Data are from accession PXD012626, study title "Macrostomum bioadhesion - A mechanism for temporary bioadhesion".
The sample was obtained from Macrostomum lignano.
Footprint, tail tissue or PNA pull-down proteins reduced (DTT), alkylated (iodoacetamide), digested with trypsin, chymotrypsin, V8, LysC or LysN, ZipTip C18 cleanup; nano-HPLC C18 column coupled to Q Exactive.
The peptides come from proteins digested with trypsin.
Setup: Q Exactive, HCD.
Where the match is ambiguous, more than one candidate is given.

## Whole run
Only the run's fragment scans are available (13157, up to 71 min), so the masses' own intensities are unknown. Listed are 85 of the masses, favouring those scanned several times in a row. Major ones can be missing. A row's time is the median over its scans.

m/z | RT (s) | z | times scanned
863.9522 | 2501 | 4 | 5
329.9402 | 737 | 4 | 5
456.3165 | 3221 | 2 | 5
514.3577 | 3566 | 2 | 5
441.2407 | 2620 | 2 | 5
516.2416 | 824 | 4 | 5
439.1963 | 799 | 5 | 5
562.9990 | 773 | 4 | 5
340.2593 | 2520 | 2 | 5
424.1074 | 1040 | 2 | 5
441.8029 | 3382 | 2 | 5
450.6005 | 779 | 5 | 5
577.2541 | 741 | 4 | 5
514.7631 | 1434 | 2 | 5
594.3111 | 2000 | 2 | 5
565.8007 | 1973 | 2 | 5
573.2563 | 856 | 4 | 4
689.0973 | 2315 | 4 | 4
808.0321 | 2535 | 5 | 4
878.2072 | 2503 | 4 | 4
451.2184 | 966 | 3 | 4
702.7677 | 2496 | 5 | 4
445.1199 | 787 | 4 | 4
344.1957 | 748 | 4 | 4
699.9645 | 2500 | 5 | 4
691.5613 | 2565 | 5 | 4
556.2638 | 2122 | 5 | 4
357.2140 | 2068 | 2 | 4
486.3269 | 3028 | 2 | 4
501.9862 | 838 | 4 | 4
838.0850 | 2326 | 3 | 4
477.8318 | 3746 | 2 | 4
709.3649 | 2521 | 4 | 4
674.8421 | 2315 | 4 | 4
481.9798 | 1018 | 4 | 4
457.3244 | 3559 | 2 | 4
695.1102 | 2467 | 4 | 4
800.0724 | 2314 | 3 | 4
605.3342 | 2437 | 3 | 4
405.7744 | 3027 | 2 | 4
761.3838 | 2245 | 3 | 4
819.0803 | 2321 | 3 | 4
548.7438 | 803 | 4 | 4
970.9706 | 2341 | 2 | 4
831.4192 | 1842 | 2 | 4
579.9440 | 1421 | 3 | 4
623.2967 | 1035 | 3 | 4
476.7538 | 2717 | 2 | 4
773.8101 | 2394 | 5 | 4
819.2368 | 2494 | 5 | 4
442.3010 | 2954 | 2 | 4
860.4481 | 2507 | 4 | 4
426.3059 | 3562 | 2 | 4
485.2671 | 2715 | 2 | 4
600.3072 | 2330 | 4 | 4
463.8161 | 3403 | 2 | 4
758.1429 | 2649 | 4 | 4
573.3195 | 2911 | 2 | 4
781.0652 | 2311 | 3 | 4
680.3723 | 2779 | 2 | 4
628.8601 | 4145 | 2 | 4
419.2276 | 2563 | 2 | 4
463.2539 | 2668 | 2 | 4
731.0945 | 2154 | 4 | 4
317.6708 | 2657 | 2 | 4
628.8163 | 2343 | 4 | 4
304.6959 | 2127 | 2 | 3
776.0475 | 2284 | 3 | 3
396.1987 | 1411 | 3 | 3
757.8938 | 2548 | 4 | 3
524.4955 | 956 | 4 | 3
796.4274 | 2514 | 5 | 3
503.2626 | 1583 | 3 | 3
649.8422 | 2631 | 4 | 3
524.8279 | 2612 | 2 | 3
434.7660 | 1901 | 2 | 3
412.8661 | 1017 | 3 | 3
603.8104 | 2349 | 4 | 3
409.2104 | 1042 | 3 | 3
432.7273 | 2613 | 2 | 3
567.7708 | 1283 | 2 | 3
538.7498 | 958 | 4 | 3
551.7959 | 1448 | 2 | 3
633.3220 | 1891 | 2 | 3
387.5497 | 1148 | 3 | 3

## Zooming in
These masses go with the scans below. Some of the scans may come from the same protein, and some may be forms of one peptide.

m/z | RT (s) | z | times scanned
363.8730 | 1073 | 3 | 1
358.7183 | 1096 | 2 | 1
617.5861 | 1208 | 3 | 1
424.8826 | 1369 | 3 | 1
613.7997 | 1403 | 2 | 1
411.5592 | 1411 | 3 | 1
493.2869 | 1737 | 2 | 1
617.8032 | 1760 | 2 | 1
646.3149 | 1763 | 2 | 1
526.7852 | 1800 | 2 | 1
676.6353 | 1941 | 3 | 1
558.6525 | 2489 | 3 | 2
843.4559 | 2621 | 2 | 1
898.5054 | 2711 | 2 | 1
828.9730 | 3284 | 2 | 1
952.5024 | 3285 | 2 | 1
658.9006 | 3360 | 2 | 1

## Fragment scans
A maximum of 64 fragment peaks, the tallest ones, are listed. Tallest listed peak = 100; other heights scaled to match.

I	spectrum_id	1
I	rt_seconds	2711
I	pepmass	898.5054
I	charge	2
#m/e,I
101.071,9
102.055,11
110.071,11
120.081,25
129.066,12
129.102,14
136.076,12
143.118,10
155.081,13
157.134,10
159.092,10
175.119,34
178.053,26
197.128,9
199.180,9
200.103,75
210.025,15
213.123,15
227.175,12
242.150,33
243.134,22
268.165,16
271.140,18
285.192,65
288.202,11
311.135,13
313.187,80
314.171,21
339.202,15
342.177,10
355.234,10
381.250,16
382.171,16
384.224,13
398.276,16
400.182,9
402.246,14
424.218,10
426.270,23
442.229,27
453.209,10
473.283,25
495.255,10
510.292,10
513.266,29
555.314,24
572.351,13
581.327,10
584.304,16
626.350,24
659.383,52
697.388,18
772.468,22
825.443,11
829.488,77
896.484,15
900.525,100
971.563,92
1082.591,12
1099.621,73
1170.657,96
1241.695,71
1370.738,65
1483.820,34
Suggested sequence: AGAILEAAQAAGLSVANLR
Confidence: 99%
Protein: DM10 domain-containing protein (A0A1I8GUN8)
Assigned peaks: a2 101.071; imm E 102.055; b2 129.066; y1 175.119; int IL-CO 199.180; b3 200.103; int IL 227.175; int GAI 242.150; int LE 243.134; int AAQ 271.140; a4 285.192; y2 288.202; b4 313.187; int LEA 314.171; int AAQA 342.177; int GAIL 355.234; a5 398.276; int EAAQ 400.182; y3 402.246; b5 426.270; y4 473.283; b6 555.314; y5 572.351; b7 626.350; y6 659.383; b8 697.388; y7 772.468; b9 825.443; y8 829.488; b10 896.484; y9 900.525; y10 971.563; y11-NH3 1082.591; y11 1099.621; y12 1170.657; y13 1241.695; y14 1370.738; y15 1483.820

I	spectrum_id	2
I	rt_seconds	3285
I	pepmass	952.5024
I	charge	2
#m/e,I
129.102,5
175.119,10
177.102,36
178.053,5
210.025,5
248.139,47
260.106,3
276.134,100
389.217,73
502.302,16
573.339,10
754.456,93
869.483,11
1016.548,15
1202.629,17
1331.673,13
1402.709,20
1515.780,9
Suggested sequence: [Carbamidomethyl]-FALIAEWFDPQAAIVR
Confidence: 75%
Protein: DM10 domain-containing protein (A0A1I8GUN8), if the peptide is right
Assigned peaks: y1 175.119; a1 177.102; a2 248.139; b2 276.134; b3 389.217; b4 502.302; b5 573.339; y7 754.456; y8 869.483; y9 1016.548; y10 1202.629; y11 1331.673; y12 1402.709; y13 1515.780

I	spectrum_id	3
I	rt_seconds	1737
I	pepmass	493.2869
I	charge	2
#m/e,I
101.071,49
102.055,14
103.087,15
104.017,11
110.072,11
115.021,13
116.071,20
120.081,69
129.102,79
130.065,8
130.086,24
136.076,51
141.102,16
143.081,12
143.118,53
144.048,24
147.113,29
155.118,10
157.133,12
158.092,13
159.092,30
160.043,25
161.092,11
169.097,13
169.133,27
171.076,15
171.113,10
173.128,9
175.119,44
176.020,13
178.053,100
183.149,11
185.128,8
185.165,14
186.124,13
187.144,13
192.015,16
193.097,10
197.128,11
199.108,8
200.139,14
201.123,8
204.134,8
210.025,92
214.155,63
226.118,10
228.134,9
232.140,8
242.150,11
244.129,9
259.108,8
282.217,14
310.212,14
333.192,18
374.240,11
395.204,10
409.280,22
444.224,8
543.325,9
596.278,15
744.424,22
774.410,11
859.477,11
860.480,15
Suggested sequence: no reliable match

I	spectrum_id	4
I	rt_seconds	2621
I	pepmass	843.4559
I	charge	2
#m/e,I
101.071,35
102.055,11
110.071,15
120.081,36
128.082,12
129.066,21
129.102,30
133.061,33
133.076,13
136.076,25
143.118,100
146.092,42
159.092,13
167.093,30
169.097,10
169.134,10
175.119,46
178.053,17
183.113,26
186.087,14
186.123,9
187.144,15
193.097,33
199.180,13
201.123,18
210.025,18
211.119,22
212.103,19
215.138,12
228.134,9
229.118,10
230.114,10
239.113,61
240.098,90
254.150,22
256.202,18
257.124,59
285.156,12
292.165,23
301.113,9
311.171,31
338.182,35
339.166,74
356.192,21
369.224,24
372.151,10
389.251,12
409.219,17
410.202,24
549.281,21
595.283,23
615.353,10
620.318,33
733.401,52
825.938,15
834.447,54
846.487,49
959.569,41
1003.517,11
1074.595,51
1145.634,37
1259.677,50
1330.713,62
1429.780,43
Suggested sequence: QQVANADIILAC[Carbamidomethyl]LTR
Confidence: 99%
Protein: DUF1330 domain-containing protein (A0A1I8IW70)
Assigned peaks: a1 101.071; y1 175.119; int AN 186.087; int LT-CO 187.144; int DI-CO 201.123; int LT 215.138; int QV 228.134; int DI 229.118; b2-H2O 239.113; b2-NH3 240.098; b2 257.124; int VAN 285.156; int NAD 301.113; b3-H2O 338.182; b3-NH3 339.166; b3 356.192; int ANAD 372.151; y3 389.251; b4-H2O 409.219; b4-NH3 410.202; y4 549.281; b6-NH3 595.283; y5 620.318; y6 733.401; prec-H2O++ 834.447; y7 846.487; y8 959.569; y9 1074.595; y10 1145.634; y11 1259.677; y12 1330.713; y13 1429.780

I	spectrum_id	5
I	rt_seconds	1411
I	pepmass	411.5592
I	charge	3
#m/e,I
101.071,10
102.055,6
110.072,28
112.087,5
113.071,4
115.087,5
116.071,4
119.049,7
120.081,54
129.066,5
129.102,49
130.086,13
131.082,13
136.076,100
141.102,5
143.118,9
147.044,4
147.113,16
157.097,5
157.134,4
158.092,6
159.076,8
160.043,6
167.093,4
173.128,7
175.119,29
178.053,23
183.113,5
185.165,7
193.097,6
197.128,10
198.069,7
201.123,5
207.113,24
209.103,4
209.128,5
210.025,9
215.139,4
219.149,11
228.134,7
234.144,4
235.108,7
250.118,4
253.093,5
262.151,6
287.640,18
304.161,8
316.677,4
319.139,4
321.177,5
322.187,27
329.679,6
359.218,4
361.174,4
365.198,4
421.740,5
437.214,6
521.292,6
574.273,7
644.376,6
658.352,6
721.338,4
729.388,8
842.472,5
Suggested sequence: YAGVIAHTVSSK
Confidence: 99%
Protein: 60S ribosomal protein L32 (BOX15_Mlig014774g1, A0A267ETT5)
Assigned peaks: imm H 110.072; y1-H2O 129.102; y1-NH3 130.086; imm Y 136.076; y1 147.113; a2 207.113; int AGV 228.134; y2 234.144; b2 235.108; y3 321.177; int IAH 322.187; y6++ 329.679; y7++ 365.198; y8++ 421.740; y5 521.292; y6 658.352; y7 729.388; y8 842.472

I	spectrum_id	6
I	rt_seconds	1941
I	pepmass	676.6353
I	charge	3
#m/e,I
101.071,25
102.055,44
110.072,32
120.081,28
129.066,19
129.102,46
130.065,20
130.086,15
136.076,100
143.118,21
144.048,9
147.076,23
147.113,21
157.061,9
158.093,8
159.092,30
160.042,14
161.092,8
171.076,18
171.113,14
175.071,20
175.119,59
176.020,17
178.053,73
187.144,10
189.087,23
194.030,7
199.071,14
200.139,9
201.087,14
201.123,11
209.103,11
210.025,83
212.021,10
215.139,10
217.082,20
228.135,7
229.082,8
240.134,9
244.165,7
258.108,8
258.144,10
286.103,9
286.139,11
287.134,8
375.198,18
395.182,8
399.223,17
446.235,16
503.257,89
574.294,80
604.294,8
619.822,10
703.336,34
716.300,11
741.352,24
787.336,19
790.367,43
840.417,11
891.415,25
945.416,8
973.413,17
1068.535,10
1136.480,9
Suggested sequence: SSEQFHAWYTSEAGAAER at M+1
Confidence: 99%
Protein: DUF1330 domain-containing protein (A0A1I8IW70)
Assigned peaks: imm Q 101.071; imm E 102.055; imm H 110.072; imm F 120.081; int AG 129.066; imm Y 136.076; a2 147.076; b2-H2O 157.061; y1-NH3 158.093; imm W 159.092; int TS-CO 161.092; int TS-H2O 171.076; b2 175.071; y1 175.119; int TS 189.087; int SE-H2O 199.071; int EA 201.087; int HA 209.103; int SE 217.082; int EQ 258.108; b3-H2O 286.103; y2-NH3 287.134; y3 375.198; int HAW 395.182; y4 446.235; y5 503.257; y6 574.294; y7 703.336; b6 716.300; b7 787.336; y8 790.367; y9 891.415; a8 945.416; b8 973.413; b9 1136.480

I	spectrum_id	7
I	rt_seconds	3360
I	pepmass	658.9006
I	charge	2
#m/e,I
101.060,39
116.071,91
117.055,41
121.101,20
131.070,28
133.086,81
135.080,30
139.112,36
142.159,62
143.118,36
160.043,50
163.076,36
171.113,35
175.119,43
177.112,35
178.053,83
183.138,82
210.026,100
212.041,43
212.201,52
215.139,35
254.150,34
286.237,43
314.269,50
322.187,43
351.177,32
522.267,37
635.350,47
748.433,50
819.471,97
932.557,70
Suggested sequence: VATLLALLAEFR
Confidence: 99%
Protein: RNA helicase (BOX15_Mlig022987g3, A0A267FC29)
Assigned peaks: a2 143.118; b2 171.113; y1 175.119; b3-H2O 254.150; y2 322.187; y4 522.267; y5 635.350; y6 748.433; y7 819.471; y8 932.557

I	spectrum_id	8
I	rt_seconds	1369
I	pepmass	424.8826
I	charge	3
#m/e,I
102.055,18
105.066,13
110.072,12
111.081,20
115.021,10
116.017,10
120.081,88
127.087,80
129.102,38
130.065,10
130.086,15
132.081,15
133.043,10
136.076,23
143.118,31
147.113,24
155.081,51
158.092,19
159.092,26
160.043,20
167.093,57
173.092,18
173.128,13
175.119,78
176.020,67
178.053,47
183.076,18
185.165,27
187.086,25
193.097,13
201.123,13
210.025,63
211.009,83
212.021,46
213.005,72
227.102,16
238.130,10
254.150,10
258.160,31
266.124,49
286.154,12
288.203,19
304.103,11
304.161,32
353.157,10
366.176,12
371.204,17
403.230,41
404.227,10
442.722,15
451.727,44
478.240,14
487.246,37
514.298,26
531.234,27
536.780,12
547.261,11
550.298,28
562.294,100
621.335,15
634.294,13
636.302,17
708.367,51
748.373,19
Suggested sequence: EAVAH[Carbamidomethyl]SAFVER
Confidence: 90%
Protein: Heat shock protein 90 (hsp90, A0A0M4HFL9)
Assigned peaks: a1 102.055; imm H 110.072; imm F 120.081; y1-NH3 158.092; a2 173.092; y1 175.119; b2-H2O 183.076; y2-H2O 286.154; y2 304.161; int AH[Carbamidomethyl]S 353.157; y3 403.230; y7-H2O++ 442.722; y7++ 451.727; y8-H2O++ 478.240; y8++ 487.246; y9++ 536.780; b5-H2O 547.261; y4 550.298; y5 621.335; b6-H2O 634.294; y6 708.367

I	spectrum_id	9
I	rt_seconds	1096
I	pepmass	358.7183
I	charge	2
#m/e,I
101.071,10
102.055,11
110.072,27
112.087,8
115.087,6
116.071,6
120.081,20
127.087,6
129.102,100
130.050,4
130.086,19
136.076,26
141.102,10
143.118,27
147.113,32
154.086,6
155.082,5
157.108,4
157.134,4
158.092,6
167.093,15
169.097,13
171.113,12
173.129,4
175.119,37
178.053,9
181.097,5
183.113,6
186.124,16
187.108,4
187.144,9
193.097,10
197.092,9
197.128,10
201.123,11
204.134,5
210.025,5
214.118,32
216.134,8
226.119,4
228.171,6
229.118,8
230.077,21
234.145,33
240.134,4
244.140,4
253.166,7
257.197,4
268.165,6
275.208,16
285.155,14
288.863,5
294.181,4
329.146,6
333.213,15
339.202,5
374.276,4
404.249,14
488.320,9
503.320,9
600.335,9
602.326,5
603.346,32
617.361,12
Suggested sequence: VNAVVSK
Confidence: 55%
Also possible: VNVAVSK (35%)
More than one sequence is compatible with the scan.
Assigned peaks (best match): y1-H2O 129.102; y1-NH3 130.086; y1 147.113; a2 186.124; b2-NH3 197.092; b2 214.118; y2-H2O 216.134; y2 234.145; b3 285.155; y3 333.213; y5 503.320; y6-NH3 600.335; y6 617.361

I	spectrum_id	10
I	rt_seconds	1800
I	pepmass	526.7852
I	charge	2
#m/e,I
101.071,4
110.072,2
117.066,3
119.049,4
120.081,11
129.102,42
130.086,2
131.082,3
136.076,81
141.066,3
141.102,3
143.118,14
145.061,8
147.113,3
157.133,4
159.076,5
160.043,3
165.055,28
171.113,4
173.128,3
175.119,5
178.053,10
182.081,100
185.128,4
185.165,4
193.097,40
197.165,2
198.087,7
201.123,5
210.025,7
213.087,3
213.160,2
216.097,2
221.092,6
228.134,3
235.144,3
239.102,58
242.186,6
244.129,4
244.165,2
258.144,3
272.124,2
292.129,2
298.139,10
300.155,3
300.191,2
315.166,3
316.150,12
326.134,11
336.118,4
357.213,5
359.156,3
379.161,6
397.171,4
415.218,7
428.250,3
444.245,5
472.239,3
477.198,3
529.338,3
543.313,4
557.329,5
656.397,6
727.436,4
Suggested sequence: LKDSLVASGY
Confidence: 99%
Protein: Profilin (BOX15_Mlig021957g1, A0A267E4Y7)
Assigned peaks: int SG-CO 117.066; int AS-CO 131.082; imm Y 136.076; int AS-H2O 141.066; int VA-CO 143.118; int SG 145.061; int AS 159.076; int VA 171.113; int SL-CO 173.128; y1 182.081; int LV-CO 185.165; int ASG-H2O 198.087; int SL 201.123; int LV 213.160; int ASG 216.097; y2-H2O 221.092; y2 239.102; b2 242.186; int KD 244.129; int VAS 258.144; int DSL-H2O 298.139; int SLV 300.191; int VASG 315.166; int DSL 316.150; y3 326.134; b3 357.213; y4-H2O 379.161; y4 397.171; int DSLV 415.218; b4 444.245; b5 557.329; b6 656.397; b7 727.436

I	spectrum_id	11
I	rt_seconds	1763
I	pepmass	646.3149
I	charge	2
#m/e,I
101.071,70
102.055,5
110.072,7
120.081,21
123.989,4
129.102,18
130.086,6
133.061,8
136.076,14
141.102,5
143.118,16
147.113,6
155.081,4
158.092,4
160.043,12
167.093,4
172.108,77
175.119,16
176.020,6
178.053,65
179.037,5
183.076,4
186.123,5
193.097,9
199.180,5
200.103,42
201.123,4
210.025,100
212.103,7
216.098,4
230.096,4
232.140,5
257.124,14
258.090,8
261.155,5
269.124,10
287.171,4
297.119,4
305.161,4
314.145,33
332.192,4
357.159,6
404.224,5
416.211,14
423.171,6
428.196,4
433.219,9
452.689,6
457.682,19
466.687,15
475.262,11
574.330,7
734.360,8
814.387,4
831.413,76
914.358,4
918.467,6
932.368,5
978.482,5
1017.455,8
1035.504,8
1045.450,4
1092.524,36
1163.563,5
Suggested sequence: [Carbamidomethyl]-AAGGFPC[Carbamidomethyl]VAATGR
Confidence: 75%
Protein: DUF1330 domain-containing protein (A0A1I8IW70), if the peptide is right
Assigned peaks: a1 101.071; imm F 120.081; y1-NH3 158.092; a2 172.108; y1 175.119; b2 200.103; int PC[Carbamidomethyl]-CO 230.096; y2 232.140; b3 257.124; int PC[Carbamidomethyl] 258.090; b4 314.145; int PC[Carbamidomethyl]V 357.159; y4 404.224; y8++ 416.211; int PC[Carbamidomethyl]VA 428.196; y5 475.262; y6 574.330; y7 734.360; y8-NH3 814.387; y8 831.413; y9 978.482; y10 1035.504; y11 1092.524; y12 1163.563

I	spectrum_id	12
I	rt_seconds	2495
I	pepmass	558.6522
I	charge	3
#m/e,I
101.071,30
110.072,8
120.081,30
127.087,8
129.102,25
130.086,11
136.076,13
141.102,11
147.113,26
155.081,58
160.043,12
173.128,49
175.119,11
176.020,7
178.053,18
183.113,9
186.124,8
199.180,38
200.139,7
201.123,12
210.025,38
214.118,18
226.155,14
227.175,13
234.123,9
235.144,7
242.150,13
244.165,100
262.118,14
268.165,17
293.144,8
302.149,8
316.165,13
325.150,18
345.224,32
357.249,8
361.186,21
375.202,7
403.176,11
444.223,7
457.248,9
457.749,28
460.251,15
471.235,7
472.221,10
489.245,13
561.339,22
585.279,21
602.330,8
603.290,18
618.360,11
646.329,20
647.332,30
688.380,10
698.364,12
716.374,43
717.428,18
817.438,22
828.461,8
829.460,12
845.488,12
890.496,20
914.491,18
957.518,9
Suggested sequence: IRAM[Oxidation]DLINIMVQLK
Confidence: 90%
Protein: EF-hand domain-containing protein (BOX15_Mlig029914g1, A0A267GWT0)
Assigned peaks: imm Q 101.071; b2-NH3++ 127.087; y1-H2O 129.102; y1-NH3 130.086; y1 147.113; y4++ 244.165; b5-H2O++ 293.144; b5++ 302.149; b4-NH3 471.235; b5-H2O 585.279; b5 603.290; y5 618.360; a6 688.380; b6-H2O 698.364; b6 716.374; y7-NH3 828.461; b7 829.460; y7 845.488

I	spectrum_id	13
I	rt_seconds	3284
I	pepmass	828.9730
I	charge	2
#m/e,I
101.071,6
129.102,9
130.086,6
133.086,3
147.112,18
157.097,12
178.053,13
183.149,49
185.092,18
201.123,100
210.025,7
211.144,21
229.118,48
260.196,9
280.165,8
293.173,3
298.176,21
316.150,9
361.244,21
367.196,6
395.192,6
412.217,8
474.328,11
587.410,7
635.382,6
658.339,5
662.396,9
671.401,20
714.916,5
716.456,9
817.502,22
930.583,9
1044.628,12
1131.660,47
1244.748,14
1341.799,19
Suggested sequence: DISPLSNLTELLTLK
Confidence: 99%
Protein: Leucine-rich repeat-containing protein 23 (BOX15_Mlig021015g3, A0A267DQZ9)
Assigned peaks: y1-H2O 129.102; y1-NH3 130.086; y1 147.112; int SP-CO 157.097; int PL-CO 183.149; int SP 185.092; a2 201.123; int PL 211.144; b2 229.118; y2 260.196; int ISP-H2O 280.165; int ISP 298.176; b3 316.150; y3 361.244; b4-H2O 395.192; int PLSN 412.217; y4 474.328; y5 587.410; y12-H2O++ 662.396; y12++ 671.401; y13++ 714.916; y6 716.456; y7 817.502; y8 930.583; y9 1044.628; y10 1131.660; y11 1244.748; y12 1341.799

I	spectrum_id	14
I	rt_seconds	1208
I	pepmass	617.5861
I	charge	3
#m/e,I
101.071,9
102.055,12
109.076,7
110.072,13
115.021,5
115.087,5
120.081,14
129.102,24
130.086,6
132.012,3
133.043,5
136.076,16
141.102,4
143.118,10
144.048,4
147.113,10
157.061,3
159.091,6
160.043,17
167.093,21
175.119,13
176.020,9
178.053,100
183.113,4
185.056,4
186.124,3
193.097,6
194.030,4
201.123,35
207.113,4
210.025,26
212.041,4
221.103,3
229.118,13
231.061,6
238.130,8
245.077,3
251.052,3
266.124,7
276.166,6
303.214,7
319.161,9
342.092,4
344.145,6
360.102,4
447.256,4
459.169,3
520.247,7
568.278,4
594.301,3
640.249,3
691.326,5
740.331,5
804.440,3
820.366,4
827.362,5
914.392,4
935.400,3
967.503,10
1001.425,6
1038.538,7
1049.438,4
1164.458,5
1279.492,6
Suggested sequence: VEDDLDDNDEDEKGDK
Confidence: 99%
Protein: Heat shock protein 90 (hsp90, A0A0M4HFL9)
Assigned peaks: imm E 102.055; y1-H2O 129.102; y1-NH3 130.086; y1 147.113; a2 201.123; b2 229.118; y3 319.161; b3 344.145; y4 447.256; b4 459.169; y11++ 640.249; y6 691.326; y7 820.366; y8 935.400; y9 1049.438; y10 1164.458; y11 1279.492
Probably co-isolated: FSSSSGYGGGSSR, charge 2, m/z 618.27; its peaks: y1 175.119; y6 520.247; y8 740.331; y9 827.362; y10 914.392; y11 1001.425

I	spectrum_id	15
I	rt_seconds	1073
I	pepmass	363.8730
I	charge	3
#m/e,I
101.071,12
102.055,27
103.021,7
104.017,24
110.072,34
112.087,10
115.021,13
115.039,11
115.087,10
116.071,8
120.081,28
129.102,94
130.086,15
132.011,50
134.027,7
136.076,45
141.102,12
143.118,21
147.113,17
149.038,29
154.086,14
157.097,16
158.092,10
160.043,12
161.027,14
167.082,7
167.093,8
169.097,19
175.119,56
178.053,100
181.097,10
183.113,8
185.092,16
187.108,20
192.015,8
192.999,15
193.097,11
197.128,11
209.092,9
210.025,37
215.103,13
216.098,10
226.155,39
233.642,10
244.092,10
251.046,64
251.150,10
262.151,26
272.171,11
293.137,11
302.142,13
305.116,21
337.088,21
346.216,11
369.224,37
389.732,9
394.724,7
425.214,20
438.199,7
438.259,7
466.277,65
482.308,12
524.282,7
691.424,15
Suggested sequence: VDPSPKPPPR
Confidence: 99%
Protein: Uncharacterized protein (BOX15_Mlig032137g3, A0A267GHQ5)
Assigned peaks: imm R-NH3 112.087; y1-NH3 158.092; y1 175.119; a2 187.108; b2 215.103; y4++ 233.642; y2 272.171; y6++ 346.216; y3 369.224; y7++ 389.732; y8++ 438.259; y4 466.277; y6 691.424

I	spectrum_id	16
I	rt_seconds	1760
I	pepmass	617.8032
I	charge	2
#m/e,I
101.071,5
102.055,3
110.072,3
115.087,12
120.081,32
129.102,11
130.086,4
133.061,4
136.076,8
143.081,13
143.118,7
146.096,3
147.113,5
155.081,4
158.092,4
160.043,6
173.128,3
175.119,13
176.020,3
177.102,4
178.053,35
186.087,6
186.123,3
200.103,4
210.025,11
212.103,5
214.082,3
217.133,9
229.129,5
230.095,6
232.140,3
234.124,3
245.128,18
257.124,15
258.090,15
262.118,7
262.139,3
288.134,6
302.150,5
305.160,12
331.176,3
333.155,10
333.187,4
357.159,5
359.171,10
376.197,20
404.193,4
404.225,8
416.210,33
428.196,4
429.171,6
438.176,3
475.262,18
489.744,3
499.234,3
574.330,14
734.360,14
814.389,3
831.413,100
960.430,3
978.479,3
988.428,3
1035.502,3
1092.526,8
Suggested sequence: AAGGFPC[Carbamidomethyl]VAATGR
Confidence: 99%
Protein: DUF1330 domain-containing protein (A0A1I8IW70)
Assigned peaks: a2 115.087; imm F 120.081; b2 143.081; y1-NH3 158.092; y1 175.119; int AGG 186.087; b3 200.103; int FP-CO 217.133; a4 229.129; int PC[Carbamidomethyl]-CO 230.095; y2 232.140; int FP 245.128; b4 257.124; int PC[Carbamidomethyl] 258.090; int GGF 262.118; int GFP 302.150; int AGGF 333.155; y3 333.187; int PC[Carbamidomethyl]V 357.159; y7-NH3++ 359.171; a5 376.197; b5 404.193; y4 404.225; y8++ 416.210; int PC[Carbamidomethyl]VA 428.196; y5 475.262; y9++ 489.744; int PC[Carbamidomethyl]VAA 499.234; y6 574.330; y7 734.360; y8-NH3 814.389; y8 831.413; y9 978.479; y10 1035.502; y11 1092.526

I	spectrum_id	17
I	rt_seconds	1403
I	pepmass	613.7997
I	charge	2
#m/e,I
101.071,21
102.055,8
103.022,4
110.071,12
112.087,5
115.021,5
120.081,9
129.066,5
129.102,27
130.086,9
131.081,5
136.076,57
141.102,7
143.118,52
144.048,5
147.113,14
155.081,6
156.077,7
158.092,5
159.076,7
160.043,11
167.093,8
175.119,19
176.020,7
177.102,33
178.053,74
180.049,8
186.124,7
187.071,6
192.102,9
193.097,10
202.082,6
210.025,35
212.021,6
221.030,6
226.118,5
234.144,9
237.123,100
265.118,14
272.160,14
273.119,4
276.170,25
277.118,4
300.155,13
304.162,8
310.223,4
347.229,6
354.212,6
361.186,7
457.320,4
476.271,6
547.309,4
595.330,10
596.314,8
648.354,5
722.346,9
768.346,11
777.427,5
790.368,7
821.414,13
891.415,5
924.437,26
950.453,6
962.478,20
Suggested sequence: TYGEQTAELSK
Confidence: 99%
Protein: Uncharacterized protein (BOX15_Mlig000939g1, A0A267DVG4)
Assigned peaks: imm Q 101.071; imm E 102.055; y1-H2O 129.102; y1-NH3 130.086; imm Y 136.076; y1 147.113; y2 234.144; a2 237.123; b2 265.118; y3 347.229; y4 476.271; y5 547.309; y6 648.354; y9 962.478

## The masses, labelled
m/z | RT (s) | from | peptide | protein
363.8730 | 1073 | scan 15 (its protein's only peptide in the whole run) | VDPSPKPPPR | Uncharacterized protein (A0A267GHQ5) (rests on one peptide)
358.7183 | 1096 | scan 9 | VNAVVSK (uncertain) | -
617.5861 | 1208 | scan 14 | VEDDLDDNDEDEKGDK | hsp90
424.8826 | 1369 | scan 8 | EAVAH[Carbamidomethyl]SAFVER | hsp90
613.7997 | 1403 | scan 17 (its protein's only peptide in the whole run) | TYGEQTAELSK | Uncharacterized protein (A0A267DVG4) (rests on one peptide)
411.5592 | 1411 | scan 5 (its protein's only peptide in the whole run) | YAGVIAHTVSSK | 60S ribosomal protein L32 (A0A267ETT5) (rests on one peptide)
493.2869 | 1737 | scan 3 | not assigned | -
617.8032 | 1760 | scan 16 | AAGGFPC[Carbamidomethyl]VAATGR | DUF1330 domain-containing protein (A0A1I8IW70)
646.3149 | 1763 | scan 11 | [Carbamidomethyl]-AAGGFPC[Carbamidomethyl]VAATGR (uncertain) | DUF1330 domain-containing protein (A0A1I8IW70), if the peptide is right
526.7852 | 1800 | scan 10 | LKDSLVASGY | Profilin (A0A267E4Y7)
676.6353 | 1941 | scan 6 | SSEQFHAWYTSEAGAAER at M+1 | DUF1330 domain-containing protein (A0A1I8IW70)
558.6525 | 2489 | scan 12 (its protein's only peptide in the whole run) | IRAM[Oxidation]DLINIMVQLK | EF-hand domain-containing protein (A0A267GWT0) (rests on one peptide)
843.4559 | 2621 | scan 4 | QQVANADIILAC[Carbamidomethyl]LTR | DUF1330 domain-containing protein (A0A1I8IW70)
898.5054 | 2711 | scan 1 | AGAILEAAQAAGLSVANLR | DM10 domain-containing protein (A0A1I8GUN8)
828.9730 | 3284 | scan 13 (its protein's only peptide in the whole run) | DISPLSNLTELLTLK | Leucine-rich repeat-containing protein 23 (A0A267DQZ9) (rests on one peptide)
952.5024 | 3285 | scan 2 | [Carbamidomethyl]-FALIAEWFDPQAAIVR (uncertain) | DM10 domain-containing protein (A0A1I8GUN8), if the peptide is right
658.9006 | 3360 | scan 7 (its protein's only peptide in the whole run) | VATLLALLAEFR | RNA helicase (A0A267FC29) (rests on one peptide)

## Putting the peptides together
- Scans 4, 6 and 16: 3 peptides of DUF1330 domain-containing protein (A0A1I8IW70). These scans cover residues 145-157, 177-194 and 198-212 of its 214 residues. Scan 11 may belong here too.
- Scans 8 and 14: 2 peptides of Heat shock protein 90 (hsp90, A0A0M4HFL9). These scans cover residues 245-260 and 486-496 of its 720 residues.